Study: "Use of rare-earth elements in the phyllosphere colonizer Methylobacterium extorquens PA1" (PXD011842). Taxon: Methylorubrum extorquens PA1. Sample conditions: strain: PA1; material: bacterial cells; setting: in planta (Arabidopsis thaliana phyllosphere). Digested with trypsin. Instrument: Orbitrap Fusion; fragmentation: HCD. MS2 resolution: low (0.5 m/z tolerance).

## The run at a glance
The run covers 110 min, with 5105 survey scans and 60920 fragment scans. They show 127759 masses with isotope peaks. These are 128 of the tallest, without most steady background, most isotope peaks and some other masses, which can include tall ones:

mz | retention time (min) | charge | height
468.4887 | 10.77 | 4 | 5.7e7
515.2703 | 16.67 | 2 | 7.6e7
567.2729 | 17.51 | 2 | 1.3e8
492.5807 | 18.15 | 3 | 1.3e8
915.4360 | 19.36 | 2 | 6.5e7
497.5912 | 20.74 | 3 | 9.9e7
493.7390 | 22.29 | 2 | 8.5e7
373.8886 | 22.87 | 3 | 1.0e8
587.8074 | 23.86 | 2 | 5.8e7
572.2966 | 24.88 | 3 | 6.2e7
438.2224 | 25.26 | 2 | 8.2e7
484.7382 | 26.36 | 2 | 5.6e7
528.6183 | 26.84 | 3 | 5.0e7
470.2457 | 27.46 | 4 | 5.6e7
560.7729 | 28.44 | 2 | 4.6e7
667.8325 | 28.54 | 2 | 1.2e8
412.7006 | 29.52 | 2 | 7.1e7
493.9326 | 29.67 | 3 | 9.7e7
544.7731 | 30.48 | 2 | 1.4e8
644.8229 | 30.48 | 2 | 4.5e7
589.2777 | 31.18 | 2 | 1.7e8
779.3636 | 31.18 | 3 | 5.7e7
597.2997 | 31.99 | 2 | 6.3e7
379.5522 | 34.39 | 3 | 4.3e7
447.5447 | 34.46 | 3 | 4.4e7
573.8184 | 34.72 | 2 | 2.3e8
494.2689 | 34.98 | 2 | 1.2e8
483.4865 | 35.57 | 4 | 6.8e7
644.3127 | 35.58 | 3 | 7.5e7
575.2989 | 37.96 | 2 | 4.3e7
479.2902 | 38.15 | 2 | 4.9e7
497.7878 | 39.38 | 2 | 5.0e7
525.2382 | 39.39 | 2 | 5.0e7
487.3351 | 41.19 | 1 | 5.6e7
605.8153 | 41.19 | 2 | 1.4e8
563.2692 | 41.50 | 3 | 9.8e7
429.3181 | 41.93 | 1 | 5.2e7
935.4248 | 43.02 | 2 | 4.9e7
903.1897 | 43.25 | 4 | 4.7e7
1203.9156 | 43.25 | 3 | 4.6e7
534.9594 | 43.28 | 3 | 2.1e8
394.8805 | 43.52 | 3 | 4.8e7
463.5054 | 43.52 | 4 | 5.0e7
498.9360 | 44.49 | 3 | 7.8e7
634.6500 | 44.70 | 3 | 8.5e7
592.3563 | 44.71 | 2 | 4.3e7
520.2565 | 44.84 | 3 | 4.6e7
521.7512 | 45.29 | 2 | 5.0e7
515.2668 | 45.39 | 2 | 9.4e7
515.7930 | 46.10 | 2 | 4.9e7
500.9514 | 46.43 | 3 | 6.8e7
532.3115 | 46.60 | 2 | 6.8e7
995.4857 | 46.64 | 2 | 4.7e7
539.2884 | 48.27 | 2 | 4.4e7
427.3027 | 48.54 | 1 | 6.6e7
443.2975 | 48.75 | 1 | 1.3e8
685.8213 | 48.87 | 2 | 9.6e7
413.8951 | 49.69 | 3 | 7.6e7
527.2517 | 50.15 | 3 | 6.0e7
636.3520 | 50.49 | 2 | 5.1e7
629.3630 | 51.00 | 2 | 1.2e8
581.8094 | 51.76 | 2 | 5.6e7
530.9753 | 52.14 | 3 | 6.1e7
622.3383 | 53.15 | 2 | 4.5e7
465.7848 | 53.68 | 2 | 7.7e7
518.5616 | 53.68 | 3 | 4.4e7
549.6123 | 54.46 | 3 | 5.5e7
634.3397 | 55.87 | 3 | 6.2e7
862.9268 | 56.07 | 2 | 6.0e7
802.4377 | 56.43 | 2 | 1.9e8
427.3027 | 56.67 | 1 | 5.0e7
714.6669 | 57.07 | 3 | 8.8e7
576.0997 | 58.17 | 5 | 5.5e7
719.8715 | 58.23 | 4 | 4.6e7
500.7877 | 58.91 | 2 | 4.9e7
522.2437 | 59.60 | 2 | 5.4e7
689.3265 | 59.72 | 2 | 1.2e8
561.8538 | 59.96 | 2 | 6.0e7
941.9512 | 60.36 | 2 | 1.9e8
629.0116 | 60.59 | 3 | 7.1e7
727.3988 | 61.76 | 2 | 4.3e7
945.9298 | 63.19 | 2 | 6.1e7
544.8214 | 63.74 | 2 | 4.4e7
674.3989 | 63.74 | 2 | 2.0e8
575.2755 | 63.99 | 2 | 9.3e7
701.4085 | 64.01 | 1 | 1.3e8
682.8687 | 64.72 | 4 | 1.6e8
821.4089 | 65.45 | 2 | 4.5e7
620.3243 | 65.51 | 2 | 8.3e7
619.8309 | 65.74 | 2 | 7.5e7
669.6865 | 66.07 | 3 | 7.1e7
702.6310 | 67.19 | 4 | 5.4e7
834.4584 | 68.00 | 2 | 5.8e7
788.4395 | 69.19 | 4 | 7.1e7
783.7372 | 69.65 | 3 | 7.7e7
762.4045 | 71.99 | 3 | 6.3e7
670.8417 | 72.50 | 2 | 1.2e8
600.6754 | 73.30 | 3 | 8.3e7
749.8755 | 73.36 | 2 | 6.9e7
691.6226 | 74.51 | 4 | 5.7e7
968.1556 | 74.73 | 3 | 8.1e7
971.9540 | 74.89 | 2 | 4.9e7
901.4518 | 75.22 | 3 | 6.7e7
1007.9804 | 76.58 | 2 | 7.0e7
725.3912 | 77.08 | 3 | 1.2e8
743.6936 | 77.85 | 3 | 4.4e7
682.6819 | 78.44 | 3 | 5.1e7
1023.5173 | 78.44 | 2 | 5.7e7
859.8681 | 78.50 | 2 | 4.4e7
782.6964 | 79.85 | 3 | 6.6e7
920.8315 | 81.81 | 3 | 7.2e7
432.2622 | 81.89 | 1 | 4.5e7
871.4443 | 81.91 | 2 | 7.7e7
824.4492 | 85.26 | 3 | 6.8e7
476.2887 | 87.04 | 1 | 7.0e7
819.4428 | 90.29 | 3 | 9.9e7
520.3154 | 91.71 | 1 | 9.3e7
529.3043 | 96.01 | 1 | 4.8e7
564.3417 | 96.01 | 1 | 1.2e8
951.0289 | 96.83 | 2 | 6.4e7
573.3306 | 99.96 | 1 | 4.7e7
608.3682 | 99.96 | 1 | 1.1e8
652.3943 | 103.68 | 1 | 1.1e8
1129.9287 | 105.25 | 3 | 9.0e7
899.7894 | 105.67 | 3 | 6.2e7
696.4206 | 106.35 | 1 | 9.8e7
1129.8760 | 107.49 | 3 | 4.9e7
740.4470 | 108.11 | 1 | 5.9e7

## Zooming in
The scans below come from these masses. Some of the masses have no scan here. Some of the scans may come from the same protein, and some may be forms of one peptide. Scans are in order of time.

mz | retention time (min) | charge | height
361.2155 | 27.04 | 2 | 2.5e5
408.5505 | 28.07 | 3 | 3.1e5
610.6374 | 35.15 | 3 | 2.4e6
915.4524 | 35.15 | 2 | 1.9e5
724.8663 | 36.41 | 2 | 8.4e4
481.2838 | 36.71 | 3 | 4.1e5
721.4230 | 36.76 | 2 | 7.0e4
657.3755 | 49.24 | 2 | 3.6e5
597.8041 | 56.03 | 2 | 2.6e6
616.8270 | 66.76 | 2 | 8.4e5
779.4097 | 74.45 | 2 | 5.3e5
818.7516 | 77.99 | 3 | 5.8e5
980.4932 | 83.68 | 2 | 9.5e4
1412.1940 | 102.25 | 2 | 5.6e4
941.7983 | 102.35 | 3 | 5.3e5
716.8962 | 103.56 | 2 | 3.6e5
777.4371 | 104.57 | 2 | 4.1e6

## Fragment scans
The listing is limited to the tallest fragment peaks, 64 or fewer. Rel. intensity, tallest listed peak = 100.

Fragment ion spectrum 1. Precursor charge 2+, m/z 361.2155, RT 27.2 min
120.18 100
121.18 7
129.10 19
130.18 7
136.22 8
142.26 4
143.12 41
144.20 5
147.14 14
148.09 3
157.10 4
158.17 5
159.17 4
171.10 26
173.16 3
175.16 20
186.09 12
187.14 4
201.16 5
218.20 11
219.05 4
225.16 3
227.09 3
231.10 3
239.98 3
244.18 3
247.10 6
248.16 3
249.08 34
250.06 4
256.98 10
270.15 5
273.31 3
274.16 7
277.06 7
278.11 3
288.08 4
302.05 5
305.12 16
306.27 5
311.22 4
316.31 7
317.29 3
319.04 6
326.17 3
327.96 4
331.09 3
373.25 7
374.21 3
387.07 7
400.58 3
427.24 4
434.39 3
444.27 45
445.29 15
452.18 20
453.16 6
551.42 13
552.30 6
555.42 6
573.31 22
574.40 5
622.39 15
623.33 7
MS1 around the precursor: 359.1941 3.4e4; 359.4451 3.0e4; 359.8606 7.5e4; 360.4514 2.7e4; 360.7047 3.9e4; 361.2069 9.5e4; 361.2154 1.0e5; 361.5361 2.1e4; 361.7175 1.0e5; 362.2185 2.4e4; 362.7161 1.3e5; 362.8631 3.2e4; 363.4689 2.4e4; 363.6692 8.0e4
Plausible peptides:
- VAVFSAK | probable, 95%
Source protein: 2-hydroxyacid dehydrogenase (KEC54_00175, A0AAX3WHL6, Methylorubrum extorquens)
Ion assignments:
120.18 100 Imm-F
121.18 7 ?
129.10 19 y1-H2O
130.18 7 ?
136.22 8 ?
142.26 4 ?
143.12 41 a2
144.20 5 ?
147.14 14 y1
148.09 3 ?
157.10 4 ?
158.17 5 ?
159.17 4 ?
171.10 26 b2
173.16 3 ?
175.16 20 ?
186.09 12 ?
187.14 4 ?
201.16 5 y2-NH3
218.20 11 y2
219.05 4 ?
225.16 3 ?
227.09 3 ?
231.10 3 ?
239.98 3 ?
244.18 3 ?
247.10 6 ?
248.16 3 ?
249.08 34 ?
250.06 4 ?
256.98 10 ?
270.15 5 b3
273.31 3 ?
274.16 7 ?
277.06 7 ?
278.11 3 ?
288.08 4 ?
302.05 5 ?
305.12 16 y3
306.27 5 ?
311.22 4 ?
316.31 7 ?
317.29 3 ?
319.04 6 ?
326.17 3 ?
327.96 4 ?
331.09 3 ?
373.25 7 ?
374.21 3 ?
387.07 7 ?
400.58 3 ?
427.24 4 ?
434.39 3 ?
444.27 45 ?
445.29 15 ?
452.18 20 y4
453.16 6 y4 iso1
551.42 13 y5
552.30 6 y5 iso1
555.42 6 ?
573.31 22 ?
574.40 5 ?
622.39 15 y6
623.33 7 y6 iso1

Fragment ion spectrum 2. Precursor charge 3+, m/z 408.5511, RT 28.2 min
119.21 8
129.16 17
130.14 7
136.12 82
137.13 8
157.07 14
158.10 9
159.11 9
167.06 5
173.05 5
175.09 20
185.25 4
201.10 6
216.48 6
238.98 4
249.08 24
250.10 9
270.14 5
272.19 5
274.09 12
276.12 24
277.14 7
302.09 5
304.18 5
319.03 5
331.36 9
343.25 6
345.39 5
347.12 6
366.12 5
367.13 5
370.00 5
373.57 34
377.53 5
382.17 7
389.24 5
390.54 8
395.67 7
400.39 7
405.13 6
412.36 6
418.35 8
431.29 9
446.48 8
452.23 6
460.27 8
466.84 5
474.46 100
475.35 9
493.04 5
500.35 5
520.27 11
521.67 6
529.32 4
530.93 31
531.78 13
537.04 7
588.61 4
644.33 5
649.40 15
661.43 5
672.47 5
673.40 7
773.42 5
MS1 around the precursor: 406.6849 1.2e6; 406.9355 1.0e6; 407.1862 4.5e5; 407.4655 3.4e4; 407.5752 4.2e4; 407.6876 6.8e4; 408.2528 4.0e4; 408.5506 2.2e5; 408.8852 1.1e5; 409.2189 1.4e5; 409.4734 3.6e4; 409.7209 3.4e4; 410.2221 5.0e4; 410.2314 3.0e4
Plausible peptides:
- YLSALRDETR | secure, 99%
Source protein: Quinoprotein relay system zinc metallohydrolase 2 (KEC54_10085, A0AAX3WJV3, Methylorubrum extorquens)
Ion assignments:
119.21 8 ?
129.16 17 ?
130.14 7 ?
136.12 82 Imm-Y
137.13 8 ?
157.07 14 y1-H2O
158.10 9 ?
159.11 9 ?
167.06 5 ?
173.05 5 ?
175.09 20 y1
185.25 4 ?
201.10 6 ?
216.48 6 ?
238.98 4 ?
249.08 24 a2
250.10 9 ?
270.14 5 ?
272.19 5 ?
274.09 12 ?
276.12 24 y2
277.14 7 ?
302.09 5 ?
304.18 5 ?
319.03 5 ?
331.36 9 ?
343.25 6 ?
345.39 5 ?
347.12 6 ?
366.12 5 ?
367.13 5 ?
370.00 5 ?
373.57 34 ?
377.53 5 ?
382.17 7 ?
389.24 5 ?
390.54 8 ?
395.67 7 ?
400.39 7 ?
405.13 6 y3
412.36 6 ?
418.35 8 ?
431.29 9 ?
446.48 8 ?
452.23 6 ?
460.27 8 ?
466.84 5 ?
474.46 100 y8^2+
475.35 9 ?
493.04 5 ?
500.35 5 ?
520.27 11 y4
521.67 6 ?
529.32 4 ?
530.93 31 y9^2+
531.78 13 ?
537.04 7 ?
588.61 4 ?
644.33 5 ?
649.40 15 ?
661.43 5 ?
672.47 5 ?
673.40 7 ?
773.42 5 ?

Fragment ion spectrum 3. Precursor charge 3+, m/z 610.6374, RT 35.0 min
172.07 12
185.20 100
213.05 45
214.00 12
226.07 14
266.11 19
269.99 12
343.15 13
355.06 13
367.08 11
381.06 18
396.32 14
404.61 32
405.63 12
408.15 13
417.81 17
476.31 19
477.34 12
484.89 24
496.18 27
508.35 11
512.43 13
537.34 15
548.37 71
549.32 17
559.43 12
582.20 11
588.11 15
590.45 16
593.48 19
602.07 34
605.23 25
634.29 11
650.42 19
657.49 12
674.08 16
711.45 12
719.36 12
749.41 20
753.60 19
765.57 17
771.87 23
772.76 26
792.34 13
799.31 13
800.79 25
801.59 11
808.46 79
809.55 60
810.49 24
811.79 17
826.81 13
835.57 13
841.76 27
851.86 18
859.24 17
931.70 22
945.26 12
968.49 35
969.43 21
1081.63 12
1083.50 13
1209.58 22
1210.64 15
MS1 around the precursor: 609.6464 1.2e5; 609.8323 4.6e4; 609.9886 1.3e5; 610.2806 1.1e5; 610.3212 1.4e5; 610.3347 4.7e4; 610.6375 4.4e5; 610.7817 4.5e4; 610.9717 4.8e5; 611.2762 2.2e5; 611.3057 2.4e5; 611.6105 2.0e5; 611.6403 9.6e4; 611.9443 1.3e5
Plausible peptides:
- LVEAAHQIC[Carbamidomethyl]PYSNATR | secure, 99%
Source protein: Organic hydroperoxide resistance protein (KEC54_14110, A0AAX3W8M6, Methylorubrum extorquens)
Ion assignments:
172.07 12 ?
185.20 100 a2
213.05 45 b2
214.00 12 ?
226.07 14 ?
266.11 19 ?
269.99 12 ?
343.15 13 ?
355.06 13 ?
367.08 11 ?
381.06 18 ?
396.32 14 ?
404.61 32 y7^2+
405.63 12 ?
408.15 13 ?
417.81 17 ?
476.31 19 ?
477.34 12 ?
484.89 24 y8^2+
496.18 27 ?
508.35 11 ?
512.43 13 ?
537.34 15 ?
548.37 71 y5
549.32 17 y5 iso1
559.43 12 ?
582.20 11 ?
588.11 15 ?
590.45 16 ?
593.48 19 ?
602.07 34 ?
605.23 25 ?
634.29 11 ?
650.42 19 ?
657.49 12 ?
674.08 16 y11^2+
711.45 12 y6
719.36 12 ?
749.41 20 b7
753.60 19 ?
765.57 17 ?
771.87 23 ?
772.76 26 ?
792.34 13 ?
799.31 13 ?
800.79 25 ?
801.59 11 ?
808.46 79 y7
809.55 60 ?
810.49 24 ?
811.79 17 ?
826.81 13 ?
835.57 13 ?
841.76 27 ?
851.86 18 ?
859.24 17 y15^2+
931.70 22 ?
945.26 12 ?
968.49 35 y8
969.43 21 y8 iso1
1081.63 12 y9
1083.50 13 ?
1209.58 22 y10
1210.64 15 y10 iso1

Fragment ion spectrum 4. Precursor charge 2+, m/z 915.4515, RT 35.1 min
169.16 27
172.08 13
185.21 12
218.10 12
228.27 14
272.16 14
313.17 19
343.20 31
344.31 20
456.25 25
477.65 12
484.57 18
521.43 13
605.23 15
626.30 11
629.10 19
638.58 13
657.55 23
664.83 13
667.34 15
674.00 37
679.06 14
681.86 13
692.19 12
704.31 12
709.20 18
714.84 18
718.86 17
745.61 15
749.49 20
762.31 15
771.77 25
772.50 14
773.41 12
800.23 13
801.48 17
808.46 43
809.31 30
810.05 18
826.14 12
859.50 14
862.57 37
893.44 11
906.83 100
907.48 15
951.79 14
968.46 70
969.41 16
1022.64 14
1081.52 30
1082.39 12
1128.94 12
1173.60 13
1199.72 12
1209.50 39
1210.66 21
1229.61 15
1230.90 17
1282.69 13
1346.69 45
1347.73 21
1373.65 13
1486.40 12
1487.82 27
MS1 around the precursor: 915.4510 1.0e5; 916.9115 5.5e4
The same neutral mass as scan 3, in a different charge state and at about the same time. The peaks in common include that scan's b7, y7, y8, y9, y10 and y11^2+.
Plausible peptides:
- LVEAAHQIC[Carbamidomethyl]PYSNATR | secure, 99%
Source protein: Organic hydroperoxide resistance protein (KEC54_14110, A0AAX3W8M6, Methylorubrum extorquens)
Ion assignments:
169.16 27 ?
172.08 13 ?
185.21 12 a2
218.10 12 ?
228.27 14 ?
272.16 14 ?
313.17 19 ?
343.20 31 ?
344.31 20 ?
456.25 25 a5
477.65 12 ?
484.57 18 ?
521.43 13 ?
605.23 15 ?
626.30 11 ?
629.10 19 ?
638.58 13 ?
657.55 23 ?
664.83 13 ?
667.34 15 ?
674.00 37 y11^2+
679.06 14 ?
681.86 13 ?
692.19 12 ?
704.31 12 ?
709.20 18 ?
714.84 18 ?
718.86 17 ?
745.61 15 ?
749.49 20 b7
762.31 15 ?
771.77 25 ?
772.50 14 ?
773.41 12 ?
800.23 13 ?
801.48 17 ?
808.46 43 y7
809.31 30 ?
810.05 18 ?
826.14 12 ?
859.50 14 ?
862.57 37 b8
893.44 11 ?
906.83 100 p-H2O^2+
907.48 15 ?
951.79 14 ?
968.46 70 y8
969.41 16 y8 iso1
1022.64 14 b9
1081.52 30 y9
1082.39 12 y9 iso1
1128.94 12 ?
1173.60 13 ?
1199.72 12 ?
1209.50 39 y10
1210.66 21 y10 iso1
1229.61 15 ?
1230.90 17 ?
1282.69 13 b11
1346.69 45 y11
1347.73 21 y11 iso1
1373.65 13 ?
1486.40 12 ?
1487.82 27 ?

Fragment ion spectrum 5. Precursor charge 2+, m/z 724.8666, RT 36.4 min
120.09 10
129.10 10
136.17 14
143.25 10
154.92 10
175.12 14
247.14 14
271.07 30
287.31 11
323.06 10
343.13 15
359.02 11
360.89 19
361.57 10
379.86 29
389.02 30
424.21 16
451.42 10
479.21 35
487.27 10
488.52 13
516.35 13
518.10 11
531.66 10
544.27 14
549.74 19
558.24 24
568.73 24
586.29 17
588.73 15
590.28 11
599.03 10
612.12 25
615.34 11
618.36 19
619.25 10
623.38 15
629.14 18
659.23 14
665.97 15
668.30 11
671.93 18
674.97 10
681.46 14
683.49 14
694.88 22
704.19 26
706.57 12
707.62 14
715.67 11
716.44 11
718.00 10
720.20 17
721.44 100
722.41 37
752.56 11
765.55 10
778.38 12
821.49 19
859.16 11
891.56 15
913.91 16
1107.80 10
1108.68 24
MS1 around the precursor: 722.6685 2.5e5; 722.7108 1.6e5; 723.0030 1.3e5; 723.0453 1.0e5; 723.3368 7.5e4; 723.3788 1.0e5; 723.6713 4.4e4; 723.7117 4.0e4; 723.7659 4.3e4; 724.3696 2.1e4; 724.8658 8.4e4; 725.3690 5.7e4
Plausible peptides:
- [Carbamyl]-AVGATDAVPGHGPTR | probable, 85%
- something unlisted | outside chance, 15%
Source protein: Quinoprotein relay system zinc metallohydrolase 2 (KEC54_10085, A0AAX3WJV3, Methylorubrum extorquens)
Ion assignments:
120.09 10 ?
129.10 10 ?
136.17 14 ?
143.25 10 ?
154.92 10 ?
175.12 14 y1
247.14 14 ?
271.07 30 b3
287.31 11 ?
323.06 10 ?
343.13 15 ?
359.02 11 ?
360.89 19 ?
361.57 10 ?
379.86 29 ?
389.02 30 ?
424.21 16 ?
451.42 10 ?
479.21 35 ?
487.27 10 ?
488.52 13 ?
516.35 13 ?
518.10 11 ?
531.66 10 ?
544.27 14 ?
549.74 19 ?
558.24 24 b6
568.73 24 ?
586.29 17 ?
588.73 15 ?
590.28 11 ?
599.03 10 ?
612.12 25 ?
615.34 11 ?
618.36 19 y13^2+
619.25 10 ?
623.38 15 ?
629.14 18 b7
659.23 14 ?
665.97 15 ?
668.30 11 ?
671.93 18 ?
674.97 10 ?
681.46 14 ?
683.49 14 ?
694.88 22 ?
704.19 26 ?
706.57 12 ?
707.62 14 ?
715.67 11 ?
716.44 11 ?
718.00 10 ?
720.20 17 ?
721.44 100 y7
722.41 37 y7 iso1
752.56 11 ?
765.55 10 ?
778.38 12 ?
821.49 19 ?
859.16 11 ?
891.56 15 y9
913.91 16 ?
1107.80 10 ?
1108.68 24 ?

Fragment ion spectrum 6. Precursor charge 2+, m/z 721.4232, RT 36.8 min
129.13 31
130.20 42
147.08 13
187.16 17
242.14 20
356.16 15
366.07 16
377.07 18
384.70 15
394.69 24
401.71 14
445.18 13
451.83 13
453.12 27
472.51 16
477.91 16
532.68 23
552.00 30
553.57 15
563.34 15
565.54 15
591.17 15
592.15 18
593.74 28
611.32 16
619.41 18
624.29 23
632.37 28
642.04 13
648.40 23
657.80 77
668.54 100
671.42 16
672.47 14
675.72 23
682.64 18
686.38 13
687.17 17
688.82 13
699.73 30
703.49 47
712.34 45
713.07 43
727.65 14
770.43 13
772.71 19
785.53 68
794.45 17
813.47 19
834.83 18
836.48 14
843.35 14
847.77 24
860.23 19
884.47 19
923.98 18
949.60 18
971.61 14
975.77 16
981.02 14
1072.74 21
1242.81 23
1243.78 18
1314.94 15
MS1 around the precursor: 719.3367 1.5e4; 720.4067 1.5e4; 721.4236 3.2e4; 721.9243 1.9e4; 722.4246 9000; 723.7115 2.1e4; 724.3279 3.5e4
Plausible peptides:
- KAVATSVPIETAVR | probable, 90%
Source protein: Quinoprotein relay system zinc metallohydrolase 2 (KEC54_10085, A0AAX3WJV3, Methylorubrum extorquens)
Ion assignments:
129.13 31 ?
130.20 42 ?
147.08 13 ?
187.16 17 ?
242.14 20 ?
356.16 15 ?
366.07 16 ?
377.07 18 ?
384.70 15 ?
394.69 24 ?
401.71 14 ?
445.18 13 ?
451.83 13 ?
453.12 27 ?
472.51 16 ?
477.91 16 ?
532.68 23 ?
552.00 30 ?
553.57 15 ?
563.34 15 ?
565.54 15 ?
591.17 15 ?
592.15 18 ?
593.74 28 ?
611.32 16 ?
619.41 18 ?
624.29 23 ?
632.37 28 ?
642.04 13 ?
648.40 23 ?
657.80 77 y13^2+
668.54 100 ?
671.42 16 y6-NH3
672.47 14 ?
675.72 23 ?
682.64 18 ?
686.38 13 ?
687.17 17 ?
688.82 13 ?
699.73 30 ?
703.49 47 ?
712.34 45 p-H2O^2+
713.07 43 ?
727.65 14 ?
770.43 13 ?
772.71 19 ?
785.53 68 y7
794.45 17 ?
813.47 19 ?
834.83 18 ?
836.48 14 ?
843.35 14 ?
847.77 24 ?
860.23 19 ?
884.47 19 y8
923.98 18 ?
949.60 18 ?
971.61 14 y9
975.77 16 ?
981.02 14 ?
1072.74 21 y10
1242.81 23 y12
1243.78 18 y12 iso1
1314.94 15 ?

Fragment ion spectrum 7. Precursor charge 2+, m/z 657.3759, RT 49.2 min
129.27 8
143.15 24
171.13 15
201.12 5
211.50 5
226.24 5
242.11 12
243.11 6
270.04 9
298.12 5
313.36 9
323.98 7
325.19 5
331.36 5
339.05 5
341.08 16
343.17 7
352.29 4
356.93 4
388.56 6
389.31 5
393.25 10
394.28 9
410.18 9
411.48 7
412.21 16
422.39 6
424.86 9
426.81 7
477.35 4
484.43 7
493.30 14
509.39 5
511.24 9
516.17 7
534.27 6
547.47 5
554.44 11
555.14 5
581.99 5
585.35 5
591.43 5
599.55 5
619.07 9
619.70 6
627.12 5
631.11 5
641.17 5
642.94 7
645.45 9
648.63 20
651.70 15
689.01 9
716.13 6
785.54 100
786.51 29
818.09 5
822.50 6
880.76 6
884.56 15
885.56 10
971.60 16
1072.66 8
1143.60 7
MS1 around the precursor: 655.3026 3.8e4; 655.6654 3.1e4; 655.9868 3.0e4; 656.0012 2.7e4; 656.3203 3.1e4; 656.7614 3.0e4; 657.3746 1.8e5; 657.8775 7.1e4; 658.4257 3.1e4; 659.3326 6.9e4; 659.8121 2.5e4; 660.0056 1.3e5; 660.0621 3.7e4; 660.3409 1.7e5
Against scan 6, this peptide measures about 128.09 Da lighter. Shared peaks include that scan's y7, y8, y9 and y10.
Plausible peptides:
- AVATSVPIETAVR | probable, 90%
Source protein: Quinoprotein relay system zinc metallohydrolase 2 (KEC54_10085, A0AAX3WJV3, Methylorubrum extorquens)
Ion assignments:
129.27 8 ?
143.15 24 a2
171.13 15 b2
201.12 5 ?
211.50 5 ?
226.24 5 ?
242.11 12 b3
243.11 6 ?
270.04 9 ?
298.12 5 ?
313.36 9 ?
323.98 7 ?
325.19 5 ?
331.36 5 ?
339.05 5 ?
341.08 16 ?
343.17 7 b4
352.29 4 ?
356.93 4 ?
388.56 6 ?
389.31 5 ?
393.25 10 y7^2+
394.28 9 ?
410.18 9 ?
411.48 7 ?
412.21 16 b5-H2O
422.39 6 ?
424.86 9 ?
426.81 7 ?
477.35 4 ?
484.43 7 ?
493.30 14 ?
509.39 5 ?
511.24 9 b6-H2O
516.17 7 ?
534.27 6 ?
547.47 5 ?
554.44 11 ?
555.14 5 ?
581.99 5 ?
585.35 5 ?
591.43 5 ?
599.55 5 ?
619.07 9 ?
619.70 6 ?
627.12 5 ?
631.11 5 ?
641.17 5 ?
642.94 7 ?
645.45 9 ?
648.63 20 p-H2O^2+
651.70 15 ?
689.01 9 ?
716.13 6 ?
785.54 100 y7
786.51 29 y7 iso1
818.09 5 ?
822.50 6 ?
880.76 6 ?
884.56 15 y8
885.56 10 y8 iso1
971.60 16 y9
1072.66 8 y10
1143.60 7 y11

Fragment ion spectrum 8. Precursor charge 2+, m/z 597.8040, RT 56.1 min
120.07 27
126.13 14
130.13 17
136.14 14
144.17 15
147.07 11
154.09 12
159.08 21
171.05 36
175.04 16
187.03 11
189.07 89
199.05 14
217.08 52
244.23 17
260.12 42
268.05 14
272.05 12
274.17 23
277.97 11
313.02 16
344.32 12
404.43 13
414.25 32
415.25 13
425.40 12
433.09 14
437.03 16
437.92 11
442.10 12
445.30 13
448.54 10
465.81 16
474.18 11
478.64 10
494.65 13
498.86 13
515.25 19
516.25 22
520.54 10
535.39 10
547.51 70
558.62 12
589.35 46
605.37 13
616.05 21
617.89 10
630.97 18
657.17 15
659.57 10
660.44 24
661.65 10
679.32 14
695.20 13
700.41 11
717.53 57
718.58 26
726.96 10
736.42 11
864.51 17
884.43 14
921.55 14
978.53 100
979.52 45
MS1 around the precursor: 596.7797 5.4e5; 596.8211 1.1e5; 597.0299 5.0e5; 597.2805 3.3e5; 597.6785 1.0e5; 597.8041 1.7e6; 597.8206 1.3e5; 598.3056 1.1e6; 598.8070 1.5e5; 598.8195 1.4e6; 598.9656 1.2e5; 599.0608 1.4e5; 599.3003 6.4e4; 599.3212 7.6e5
Plausible peptides:
- SEGGFGITADLK | secure, 99%
Source protein: Organic hydroperoxide resistance protein (KEC54_14110, A0AAX3W8M6, Methylorubrum extorquens)
Ion assignments:
120.07 27 Imm-F
126.13 14 ?
130.13 17 y1-NH3
136.14 14 ?
144.17 15 ?
147.07 11 y1
154.09 12 ?
159.08 21 ?
171.05 36 ?
175.04 16 ?
187.03 11 ?
189.07 89 a2
199.05 14 b2-H2O
217.08 52 b2
244.23 17 ?
260.12 42 y2
268.05 14 ?
272.05 12 ?
274.17 23 b3
277.97 11 ?
313.02 16 ?
344.32 12 ?
404.43 13 ?
414.25 32 ?
415.25 13 ?
425.40 12 ?
433.09 14 ?
437.03 16 ?
437.92 11 ?
442.10 12 ?
445.30 13 ?
448.54 10 ?
465.81 16 ?
474.18 11 ?
478.64 10 ?
494.65 13 ?
498.86 13 ?
515.25 19 ?
516.25 22 ?
520.54 10 ?
535.39 10 b6
547.51 70 y5
558.62 12 ?
589.35 46 ?
605.37 13 ?
616.05 21 ?
617.89 10 ?
630.97 18 ?
657.17 15 ?
659.57 10 ?
660.44 24 y6
661.65 10 ?
679.32 14 ?
695.20 13 ?
700.41 11 y7-NH3
717.53 57 y7
718.58 26 y7 iso1
726.96 10 ?
736.42 11 ?
864.51 17 y8
884.43 14 ?
921.55 14 y9
978.53 100 y10
979.52 45 y10 iso1

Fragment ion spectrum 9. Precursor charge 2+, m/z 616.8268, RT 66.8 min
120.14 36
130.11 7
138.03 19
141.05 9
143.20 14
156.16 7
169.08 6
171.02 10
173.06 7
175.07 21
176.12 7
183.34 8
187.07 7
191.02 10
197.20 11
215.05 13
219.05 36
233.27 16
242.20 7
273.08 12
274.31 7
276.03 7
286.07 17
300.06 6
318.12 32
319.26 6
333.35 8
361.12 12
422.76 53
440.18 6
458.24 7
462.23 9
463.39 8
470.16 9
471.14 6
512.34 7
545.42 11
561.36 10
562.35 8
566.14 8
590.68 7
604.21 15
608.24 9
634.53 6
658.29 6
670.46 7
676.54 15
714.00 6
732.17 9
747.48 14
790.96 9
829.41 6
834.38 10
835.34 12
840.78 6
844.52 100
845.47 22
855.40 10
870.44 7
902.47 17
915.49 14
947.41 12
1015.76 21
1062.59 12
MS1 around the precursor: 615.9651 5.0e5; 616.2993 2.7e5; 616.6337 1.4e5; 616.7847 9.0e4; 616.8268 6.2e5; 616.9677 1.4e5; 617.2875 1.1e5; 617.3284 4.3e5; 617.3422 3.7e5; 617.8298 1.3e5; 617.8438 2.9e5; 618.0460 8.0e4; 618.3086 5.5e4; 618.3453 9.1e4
Plausible peptides:
- VAFAPAMADLAR | secure, 99%
Source protein: Quinoprotein relay system zinc metallohydrolase 2 (KEC54_10085, A0AAX3WJV3, Methylorubrum extorquens)
Ion assignments:
120.14 36 Imm-F
130.11 7 ?
138.03 19 ?
141.05 9 ?
143.20 14 a2
156.16 7 ?
169.08 6 ?
171.02 10 ?
173.06 7 ?
175.07 21 y1
176.12 7 ?
183.34 8 ?
187.07 7 ?
191.02 10 ?
197.20 11 ?
215.05 13 ?
219.05 36 ?
233.27 16 ?
242.20 7 ?
273.08 12 ?
274.31 7 ?
276.03 7 ?
286.07 17 ?
300.06 6 ?
318.12 32 b3
319.26 6 ?
333.35 8 ?
361.12 12 ?
422.76 53 y8^2+
440.18 6 ?
458.24 7 ?
462.23 9 ?
463.39 8 ?
470.16 9 ?
471.14 6 ?
512.34 7 ?
545.42 11 y5
561.36 10 ?
562.35 8 ?
566.14 8 ?
590.68 7 ?
604.21 15 ?
608.24 9 ?
634.53 6 ?
658.29 6 ?
670.46 7 b7-H2O
676.54 15 y6
714.00 6 ?
732.17 9 ?
747.48 14 y7
790.96 9 ?
829.41 6 ?
834.38 10 ?
835.34 12 ?
840.78 6 ?
844.52 100 y8
845.47 22 y8 iso1
855.40 10 ?
870.44 7 ?
902.47 17 ?
915.49 14 y9
947.41 12 ?
1015.76 21 ?
1062.59 12 y10

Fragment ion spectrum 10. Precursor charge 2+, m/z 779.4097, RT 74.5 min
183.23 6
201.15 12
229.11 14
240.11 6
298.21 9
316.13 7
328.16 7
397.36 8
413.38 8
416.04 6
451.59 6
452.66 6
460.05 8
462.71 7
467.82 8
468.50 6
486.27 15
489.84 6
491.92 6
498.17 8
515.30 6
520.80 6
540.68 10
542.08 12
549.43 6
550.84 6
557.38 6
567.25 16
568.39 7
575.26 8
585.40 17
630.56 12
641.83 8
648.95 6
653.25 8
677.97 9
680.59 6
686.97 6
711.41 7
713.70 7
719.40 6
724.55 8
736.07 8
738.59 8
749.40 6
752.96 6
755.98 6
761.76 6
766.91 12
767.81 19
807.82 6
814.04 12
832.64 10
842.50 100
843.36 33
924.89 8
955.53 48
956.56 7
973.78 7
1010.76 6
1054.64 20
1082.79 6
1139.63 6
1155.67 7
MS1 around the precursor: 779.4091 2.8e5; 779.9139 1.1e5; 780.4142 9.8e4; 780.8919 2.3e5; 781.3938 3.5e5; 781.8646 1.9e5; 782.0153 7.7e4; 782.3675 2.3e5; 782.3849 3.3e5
Plausible peptides:
- DLSSTVIPDDVIQR | secure, 99%
Source protein: 2-hydroxyacid dehydrogenase (KEC54_00175, A0AAX3WHL6, Methylorubrum extorquens)
Ion assignments:
183.23 6 ?
201.15 12 a2
229.11 14 b2
240.11 6 ?
298.21 9 b3-H2O
316.13 7 b3
328.16 7 ?
397.36 8 ?
413.38 8 ?
416.04 6 ?
451.59 6 ?
452.66 6 ?
460.05 8 ?
462.71 7 ?
467.82 8 ?
468.50 6 ?
486.27 15 b5-H2O
489.84 6 ?
491.92 6 ?
498.17 8 ?
515.30 6 y4
520.80 6 ?
540.68 10 ?
542.08 12 ?
549.43 6 ?
550.84 6 ?
557.38 6 ?
567.25 16 ?
568.39 7 ?
575.26 8 a6
585.40 17 b6-H2O
630.56 12 y5
641.83 8 ?
648.95 6 ?
653.25 8 ?
677.97 9 ?
680.59 6 ?
686.97 6 ?
711.41 7 ?
713.70 7 ?
719.40 6 ?
724.55 8 ?
736.07 8 ?
738.59 8 ?
749.40 6 ?
752.96 6 ?
755.98 6 ?
761.76 6 ?
766.91 12 ?
767.81 19 ?
807.82 6 ?
814.04 12 ?
832.64 10 ?
842.50 100 y7
843.36 33 y7 iso1
924.89 8 ?
955.53 48 y8
956.56 7 y8 iso1
973.78 7 ?
1010.76 6 ?
1054.64 20 y9
1082.79 6 ?
1139.63 6 ?
1155.67 7 y10

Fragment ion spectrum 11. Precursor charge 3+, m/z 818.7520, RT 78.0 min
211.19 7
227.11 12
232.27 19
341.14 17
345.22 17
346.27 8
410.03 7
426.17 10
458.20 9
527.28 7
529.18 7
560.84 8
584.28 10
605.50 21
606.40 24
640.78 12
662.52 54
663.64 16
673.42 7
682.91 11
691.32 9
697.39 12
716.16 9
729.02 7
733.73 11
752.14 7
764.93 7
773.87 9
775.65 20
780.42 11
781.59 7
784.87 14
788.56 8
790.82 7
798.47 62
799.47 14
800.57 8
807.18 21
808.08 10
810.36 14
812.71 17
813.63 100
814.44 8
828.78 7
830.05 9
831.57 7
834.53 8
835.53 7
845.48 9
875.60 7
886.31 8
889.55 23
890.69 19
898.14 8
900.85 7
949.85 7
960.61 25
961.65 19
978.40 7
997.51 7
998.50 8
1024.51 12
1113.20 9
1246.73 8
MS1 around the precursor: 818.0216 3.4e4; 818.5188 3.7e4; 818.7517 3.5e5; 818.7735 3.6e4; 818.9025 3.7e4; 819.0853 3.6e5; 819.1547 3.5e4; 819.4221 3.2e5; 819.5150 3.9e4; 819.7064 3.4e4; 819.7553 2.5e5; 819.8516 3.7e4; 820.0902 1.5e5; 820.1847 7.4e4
Plausible peptides:
- RGPDAEATPENADGIANIGFIIGR | secure, 99%
Source protein: Quinoprotein relay system zinc metallohydrolase 2 (KEC54_10085, A0AAX3WJV3, Methylorubrum extorquens)
Ion assignments:
211.19 7 ?
227.11 12 ?
232.27 19 y2
341.14 17 ?
345.22 17 y3
346.27 8 ?
410.03 7 ?
426.17 10 b4
458.20 9 ?
527.28 7 ?
529.18 7 ?
560.84 8 ?
584.28 10 ?
605.50 21 y5 or b12^2+
606.40 24 ?
640.78 12 ?
662.52 54 y6
663.64 16 y6 iso1
673.42 7 ?
682.91 11 ?
691.32 9 b14^2+
697.39 12 b7
716.16 9 y14^2+
729.02 7 ?
733.73 11 ?
752.14 7 ?
764.93 7 ?
773.87 9 ?
775.65 20 y7
780.42 11 b8-H2O or y15^2+
781.59 7 ?
784.87 14 ?
788.56 8 ?
790.82 7 ?
798.47 62 b8
799.47 14 b8 iso1
800.57 8 ?
807.18 21 ?
808.08 10 ?
810.36 14 ?
812.71 17 ?
813.63 100 ?
814.44 8 ?
828.78 7 ?
830.05 9 ?
831.57 7 b17-H2O^2+
834.53 8 ?
835.53 7 ?
845.48 9 ?
875.60 7 ?
886.31 8 ?
889.55 23 y8
890.69 19 ?
898.14 8 ?
900.85 7 ?
949.85 7 ?
960.61 25 y9
961.65 19 y9 iso1
978.40 7 ?
997.51 7 ?
998.50 8 ?
1024.51 12 b10
1113.20 9 ?
1246.73 8 ?

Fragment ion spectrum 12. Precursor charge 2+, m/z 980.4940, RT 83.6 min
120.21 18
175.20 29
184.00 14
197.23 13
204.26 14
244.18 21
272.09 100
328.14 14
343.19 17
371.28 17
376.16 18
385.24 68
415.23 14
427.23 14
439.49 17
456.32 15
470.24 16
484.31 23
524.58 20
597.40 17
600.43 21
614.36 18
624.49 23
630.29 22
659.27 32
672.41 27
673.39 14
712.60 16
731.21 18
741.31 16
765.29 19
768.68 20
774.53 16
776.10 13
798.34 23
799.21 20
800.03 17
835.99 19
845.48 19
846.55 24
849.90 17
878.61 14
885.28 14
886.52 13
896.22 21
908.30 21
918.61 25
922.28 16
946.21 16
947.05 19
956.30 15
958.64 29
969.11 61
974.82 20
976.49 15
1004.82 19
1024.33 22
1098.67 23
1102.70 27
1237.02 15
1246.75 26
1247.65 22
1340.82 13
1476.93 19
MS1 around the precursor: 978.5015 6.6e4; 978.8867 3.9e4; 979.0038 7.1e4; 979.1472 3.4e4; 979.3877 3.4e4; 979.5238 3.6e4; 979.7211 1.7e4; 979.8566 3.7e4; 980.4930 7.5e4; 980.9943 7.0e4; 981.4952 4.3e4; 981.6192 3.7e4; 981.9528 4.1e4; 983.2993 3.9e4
Plausible peptides:
- DGVLVTESGGSLADGQWLR | secure, 99%
Source protein: Quinoprotein relay system zinc metallohydrolase 2 (KEC54_10085, A0AAX3WJV3, Methylorubrum extorquens)
Ion assignments:
120.21 18 ?
175.20 29 y1
184.00 14 ?
197.23 13 ?
204.26 14 ?
244.18 21 a3
272.09 100 b3
328.14 14 ?
343.19 17 ?
371.28 17 ?
376.16 18 ?
385.24 68 b4
415.23 14 ?
427.23 14 ?
439.49 17 ?
456.32 15 a5 or y3-H2O
470.24 16 ?
484.31 23 b5
524.58 20 ?
597.40 17 ?
600.43 21 ?
614.36 18 ?
624.49 23 ?
630.29 22 ?
659.27 32 y5
672.41 27 ?
673.39 14 ?
712.60 16 ?
731.21 18 ?
741.31 16 ?
765.29 19 ?
768.68 20 ?
774.53 16 y6
776.10 13 ?
798.34 23 ?
799.21 20 ?
800.03 17 ?
835.99 19 ?
845.48 19 y7
846.55 24 ?
849.90 17 ?
878.61 14 ?
885.28 14 ?
886.52 13 ?
896.22 21 ?
908.30 21 ?
918.61 25 ?
922.28 16 ?
946.21 16 ?
947.05 19 ?
956.30 15 ?
958.64 29 y8
969.11 61 ?
974.82 20 ?
976.49 15 ?
1004.82 19 ?
1024.33 22 ?
1098.67 23 ?
1102.70 27 y10
1237.02 15 ?
1246.75 26 y12
1247.65 22 y12 iso1
1340.82 13 b15-H2O
1476.93 19 y14

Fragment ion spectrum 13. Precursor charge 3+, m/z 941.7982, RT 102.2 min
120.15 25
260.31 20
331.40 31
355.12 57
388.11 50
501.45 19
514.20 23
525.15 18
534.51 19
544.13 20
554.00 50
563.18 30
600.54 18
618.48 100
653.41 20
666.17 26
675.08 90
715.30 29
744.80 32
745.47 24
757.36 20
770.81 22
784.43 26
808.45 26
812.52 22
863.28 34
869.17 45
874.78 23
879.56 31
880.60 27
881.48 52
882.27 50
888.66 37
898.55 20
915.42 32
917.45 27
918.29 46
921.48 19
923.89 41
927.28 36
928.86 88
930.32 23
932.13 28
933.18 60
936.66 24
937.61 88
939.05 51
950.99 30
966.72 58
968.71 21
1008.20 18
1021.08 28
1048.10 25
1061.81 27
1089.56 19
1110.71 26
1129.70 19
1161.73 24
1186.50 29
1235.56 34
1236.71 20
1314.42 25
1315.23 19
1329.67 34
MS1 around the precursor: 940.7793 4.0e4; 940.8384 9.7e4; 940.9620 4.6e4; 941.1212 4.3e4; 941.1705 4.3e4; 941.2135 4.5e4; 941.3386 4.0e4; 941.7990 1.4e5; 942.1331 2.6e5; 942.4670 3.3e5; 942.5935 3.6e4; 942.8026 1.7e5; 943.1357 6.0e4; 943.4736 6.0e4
Plausible peptides:
- ELGGAGGPGANPEQLFAAGYSAC[Carbamidomethyl]FIGALK | probable, 90%
Source protein: Organic hydroperoxide resistance protein (KEC54_14110, A0AAX3W8M6, Methylorubrum extorquens)
Ion assignments:
120.15 25 Imm-F
260.31 20 y2
331.40 31 y3
355.12 57 ?
388.11 50 y4
501.45 19 y5
514.20 23 ?
525.15 18 ?
534.51 19 ?
544.13 20 ?
554.00 50 ?
563.18 30 ?
600.54 18 ?
618.48 100 b14^2+
653.41 20 ?
666.17 26 b15-H2O^2+
675.08 90 b15^2+
715.30 29 ?
744.80 32 ?
745.47 24 ?
757.36 20 ?
770.81 22 ?
784.43 26 ?
808.45 26 y7
812.52 22 ?
863.28 34 ?
869.17 45 ?
874.78 23 ?
879.56 31 y8
880.60 27 ?
881.48 52 b11
882.27 50 ?
888.66 37 ?
898.55 20 ?
915.42 32 ?
917.45 27 ?
918.29 46 ?
921.48 19 ?
923.89 41 y17^2+
927.28 36 ?
928.86 88 ?
930.32 23 ?
932.13 28 ?
933.18 60 ?
936.66 24 ?
937.61 88 ?
939.05 51 ?
950.99 30 ?
966.72 58 y9
968.71 21 ?
1008.20 18 ?
1021.08 28 ?
1048.10 25 ?
1061.81 27 ?
1089.56 19 b13-H2O
1110.71 26 ?
1129.70 19 y10
1161.73 24 ?
1186.50 29 y11
1235.56 34 b14
1236.71 20 b14 iso1
1314.42 25 ?
1315.23 19 ?
1329.67 34 ?

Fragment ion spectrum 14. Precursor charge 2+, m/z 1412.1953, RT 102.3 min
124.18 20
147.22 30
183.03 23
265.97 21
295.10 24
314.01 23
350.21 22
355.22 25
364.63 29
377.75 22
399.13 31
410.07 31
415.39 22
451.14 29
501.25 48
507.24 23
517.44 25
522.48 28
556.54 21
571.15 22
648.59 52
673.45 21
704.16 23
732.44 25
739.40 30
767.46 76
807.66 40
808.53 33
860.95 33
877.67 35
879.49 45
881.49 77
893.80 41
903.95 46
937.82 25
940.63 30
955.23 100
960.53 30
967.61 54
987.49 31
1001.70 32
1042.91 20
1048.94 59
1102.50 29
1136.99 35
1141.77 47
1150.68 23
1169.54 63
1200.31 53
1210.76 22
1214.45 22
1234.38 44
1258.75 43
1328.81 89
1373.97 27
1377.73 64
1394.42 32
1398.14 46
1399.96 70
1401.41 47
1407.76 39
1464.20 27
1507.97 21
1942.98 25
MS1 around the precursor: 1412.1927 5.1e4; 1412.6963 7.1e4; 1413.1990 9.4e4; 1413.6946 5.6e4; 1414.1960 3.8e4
Same neutral mass as scan 13, in a different charge state and at about the same time. Shared peaks include scan 13's b11, y5 and y8.
Plausible peptides:
- ELGGAGGPGANPEQLFAAGYSAC[Carbamidomethyl]FIGALK | probable, 90%
Source protein: Organic hydroperoxide resistance protein (KEC54_14110, A0AAX3W8M6, Methylorubrum extorquens)
Ion assignments:
124.18 20 ?
147.22 30 y1
183.03 23 ?
265.97 21 ?
295.10 24 ?
314.01 23 ?
350.21 22 ?
355.22 25 ?
364.63 29 ?
377.75 22 ?
399.13 31 ?
410.07 31 ?
415.39 22 ?
451.14 29 ?
501.25 48 y5
507.24 23 ?
517.44 25 ?
522.48 28 ?
556.54 21 ?
571.15 22 ?
648.59 52 y6
673.45 21 ?
704.16 23 ?
732.44 25 ?
739.40 30 a10
767.46 76 b10
807.66 40 ?
808.53 33 ?
860.95 33 ?
877.67 35 ?
879.49 45 y8
881.49 77 b11
893.80 41 ?
903.95 46 ?
937.82 25 ?
940.63 30 ?
955.23 100 ?
960.53 30 b12-H2O
967.61 54 ?
987.49 31 ?
1001.70 32 ?
1042.91 20 ?
1048.94 59 ?
1102.50 29 ?
1136.99 35 ?
1141.77 47 y22^2+
1150.68 23 ?
1169.54 63 ?
1200.31 53 ?
1210.76 22 ?
1214.45 22 ?
1234.38 44 y25^2+
1258.75 43 ?
1328.81 89 y13
1373.97 27 ?
1377.73 64 ?
1394.42 32 ?
1398.14 46 ?
1399.96 70 ?
1401.41 47 ?
1407.76 39 ?
1464.20 27 ?
1507.97 21 ?
1942.98 25 y18

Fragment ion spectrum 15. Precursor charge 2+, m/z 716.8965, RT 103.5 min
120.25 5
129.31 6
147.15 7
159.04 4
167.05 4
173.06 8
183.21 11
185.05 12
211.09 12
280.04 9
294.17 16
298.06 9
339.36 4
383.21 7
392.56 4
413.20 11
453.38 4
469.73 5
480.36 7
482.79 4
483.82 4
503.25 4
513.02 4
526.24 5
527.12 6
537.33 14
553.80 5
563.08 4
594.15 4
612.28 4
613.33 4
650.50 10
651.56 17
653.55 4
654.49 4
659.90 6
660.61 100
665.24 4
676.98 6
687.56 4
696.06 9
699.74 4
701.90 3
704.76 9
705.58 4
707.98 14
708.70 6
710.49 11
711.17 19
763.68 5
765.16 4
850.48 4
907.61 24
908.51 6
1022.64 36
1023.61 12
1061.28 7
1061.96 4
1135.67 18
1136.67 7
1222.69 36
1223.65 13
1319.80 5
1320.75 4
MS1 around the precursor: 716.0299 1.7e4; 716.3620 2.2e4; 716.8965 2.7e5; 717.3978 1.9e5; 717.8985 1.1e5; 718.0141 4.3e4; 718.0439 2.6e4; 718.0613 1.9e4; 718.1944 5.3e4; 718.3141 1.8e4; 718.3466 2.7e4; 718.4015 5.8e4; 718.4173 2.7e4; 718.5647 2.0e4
Plausible peptides:
- IPSLDGSLLGWFK | secure, 99%
Source protein: Quinoprotein relay system zinc metallohydrolase 2 (KEC54_10085, A0AAX3WJV3, Methylorubrum extorquens)
Ion assignments:
120.25 5 Imm-F
129.31 6 ?
147.15 7 y1
159.04 4 Imm-W
167.05 4 ?
173.06 8 ?
183.21 11 a2
185.05 12 ?
211.09 12 b2
280.04 9 b3-H2O
294.17 16 y2
298.06 9 b3
339.36 4 ?
383.21 7 a4
392.56 4 ?
413.20 11 ?
453.38 4 ?
469.73 5 ?
480.36 7 y3
482.79 4 ?
483.82 4 ?
503.25 4 ?
513.02 4 ?
526.24 5 b5
527.12 6 ?
537.33 14 y4
553.80 5 ?
563.08 4 ?
594.15 4 ?
612.28 4 ?
613.33 4 ?
650.50 10 y5
651.56 17 y12-H2O^2+
653.55 4 ?
654.49 4 ?
659.90 6 ?
660.61 100 y12^2+
665.24 4 ?
676.98 6 ?
687.56 4 ?
696.06 9 ?
699.74 4 ?
701.90 3 ?
704.76 9 ?
705.58 4 ?
707.98 14 p-H2O^2+
708.70 6 ?
710.49 11 ?
711.17 19 ?
763.68 5 y6
765.16 4 ?
850.48 4 y7
907.61 24 y8
908.51 6 y8 iso1
1022.64 36 y9
1023.61 12 y9 iso1
1061.28 7 ?
1061.96 4 ?
1135.67 18 y10
1136.67 7 y10 iso1
1222.69 36 y11
1223.65 13 y11 iso1
1319.80 5 y12
1320.75 4 y12 iso1

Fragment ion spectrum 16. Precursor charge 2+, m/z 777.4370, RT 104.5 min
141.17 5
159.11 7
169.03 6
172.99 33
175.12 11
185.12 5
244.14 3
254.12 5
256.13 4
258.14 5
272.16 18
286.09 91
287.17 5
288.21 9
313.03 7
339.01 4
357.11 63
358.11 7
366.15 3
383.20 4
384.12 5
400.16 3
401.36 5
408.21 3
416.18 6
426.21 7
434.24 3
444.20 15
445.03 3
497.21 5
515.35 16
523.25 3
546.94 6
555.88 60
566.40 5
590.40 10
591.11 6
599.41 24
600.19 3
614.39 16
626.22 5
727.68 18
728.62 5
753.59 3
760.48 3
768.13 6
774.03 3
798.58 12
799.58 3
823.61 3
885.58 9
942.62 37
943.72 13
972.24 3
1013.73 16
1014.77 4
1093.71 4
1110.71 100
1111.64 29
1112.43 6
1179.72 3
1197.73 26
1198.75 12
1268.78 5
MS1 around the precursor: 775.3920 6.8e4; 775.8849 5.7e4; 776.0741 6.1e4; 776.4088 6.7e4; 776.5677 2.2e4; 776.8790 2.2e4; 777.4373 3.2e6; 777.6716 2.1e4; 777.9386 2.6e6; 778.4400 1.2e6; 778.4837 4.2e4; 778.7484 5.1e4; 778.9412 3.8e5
Plausible peptides:
- [Carbamyl]-ELASPAGSALVNLIR | probable, 90%
Source protein: Calcium-binding protein (BK022_10105, A0A1S1P9W6, Methylorubrum extorquens)
Ion assignments:
141.17 5 ?
159.11 7 ?
169.03 6 ?
172.99 33 b1
175.12 11 y1
185.12 5 ?
244.14 3 ?
254.12 5 ?
256.13 4 ?
258.14 5 a2
272.16 18 ?
286.09 91 b2
287.17 5 ?
288.21 9 y2
313.03 7 ?
339.01 4 ?
357.11 63 b3
358.11 7 b3 iso1
366.15 3 ?
383.20 4 y3-H2O
384.12 5 ?
400.16 3 ?
401.36 5 y3
408.21 3 ?
416.18 6 a4
426.21 7 b4-H2O
434.24 3 ?
444.20 15 b4
445.03 3 b4 iso1
497.21 5 ?
515.35 16 y4
523.25 3 b5-H2O
546.94 6 ?
555.88 60 y11^2+
566.40 5 ?
590.40 10 y12-H2O^2+
591.11 6 ?
599.41 24 y12^2+
600.19 3 ?
614.39 16 y5
626.22 5 ?
727.68 18 y6
728.62 5 y6 iso1
753.59 3 ?
760.48 3 ?
768.13 6 ?
774.03 3 ?
798.58 12 y7
799.58 3 y7 iso1
823.61 3 ?
885.58 9 y8
942.62 37 y9
943.72 13 y9 iso1
972.24 3 ?
1013.73 16 y10
1014.77 4 y10 iso1
1093.71 4 y11-NH3
1110.71 100 y11
1111.64 29 y11 iso1
1112.43 6 ?
1179.72 3 y12-H2O
1197.73 26 y12
1198.75 12 y12 iso1
1268.78 5 y13

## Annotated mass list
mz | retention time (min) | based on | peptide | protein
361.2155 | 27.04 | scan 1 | VAVFSAK | 2-hydroxyacid dehydrogenase (A0AAX3WHL6)
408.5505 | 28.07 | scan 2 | YLSALRDETR | Quinoprotein relay system zinc metallohydrolase 2 (A0AAX3WJV3)
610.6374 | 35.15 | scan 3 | LVEAAHQIC[Carbamidomethyl]PYSNATR | Organic hydroperoxide resistance protein (A0AAX3W8M6)
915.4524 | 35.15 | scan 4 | LVEAAHQIC[Carbamidomethyl]PYSNATR | Organic hydroperoxide resistance protein (A0AAX3W8M6)
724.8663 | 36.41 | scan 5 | [Carbamyl]-AVGATDAVPGHGPTR | Quinoprotein relay system zinc metallohydrolase 2 (A0AAX3WJV3)
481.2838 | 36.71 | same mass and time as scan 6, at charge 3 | KAVATSVPIETAVR | Quinoprotein relay system zinc metallohydrolase 2 (A0AAX3WJV3)
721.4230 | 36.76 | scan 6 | KAVATSVPIETAVR | Quinoprotein relay system zinc metallohydrolase 2 (A0AAX3WJV3)
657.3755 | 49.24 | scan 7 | AVATSVPIETAVR | Quinoprotein relay system zinc metallohydrolase 2 (A0AAX3WJV3)
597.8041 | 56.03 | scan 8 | SEGGFGITADLK | Organic hydroperoxide resistance protein (A0AAX3W8M6)
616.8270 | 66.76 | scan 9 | VAFAPAMADLAR | Quinoprotein relay system zinc metallohydrolase 2 (A0AAX3WJV3)
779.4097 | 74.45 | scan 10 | DLSSTVIPDDVIQR | 2-hydroxyacid dehydrogenase (A0AAX3WHL6)
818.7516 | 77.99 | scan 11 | RGPDAEATPENADGIANIGFIIGR | Quinoprotein relay system zinc metallohydrolase 2 (A0AAX3WJV3)
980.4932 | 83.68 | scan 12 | DGVLVTESGGSLADGQWLR | Quinoprotein relay system zinc metallohydrolase 2 (A0AAX3WJV3)
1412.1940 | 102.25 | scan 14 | ELGGAGGPGANPEQLFAAGYSAC[Carbamidomethyl]FIGALK | Organic hydroperoxide resistance protein (A0AAX3W8M6)
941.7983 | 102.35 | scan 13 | ELGGAGGPGANPEQLFAAGYSAC[Carbamidomethyl]FIGALK | Organic hydroperoxide resistance protein (A0AAX3W8M6)
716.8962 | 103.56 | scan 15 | IPSLDGSLLGWFK | Quinoprotein relay system zinc metallohydrolase 2 (A0AAX3WJV3)
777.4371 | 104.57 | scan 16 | [Carbamyl]-ELASPAGSALVNLIR | Calcium-binding protein (A0A1S1P9W6)

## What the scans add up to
- Scans 1 and 10: 2 peptides of 2-hydroxyacid dehydrogenase (KEC54_00175, A0AAX3WHL6, Methylorubrum extorquens). These scans cover residues 3-9 and 269-282 of its 335 residues.
- Scans 2, 5, 6, 7, 9, 11, 12 and 15: 8 peptides of Quinoprotein relay system zinc metallohydrolase 2 (KEC54_10085, A0AAX3WJV3, Methylorubrum extorquens). These scans cover residues 43-85, 210-222 and 229-279 of its 310 residues.
- Scans 3, 4, 8, 13 and 14: 3 peptides of Organic hydroperoxide resistance protein (KEC54_14110, A0AAX3W8M6, Methylorubrum extorquens). These scans cover residues 37-65, 91-102 and 116-131 of its 141 residues.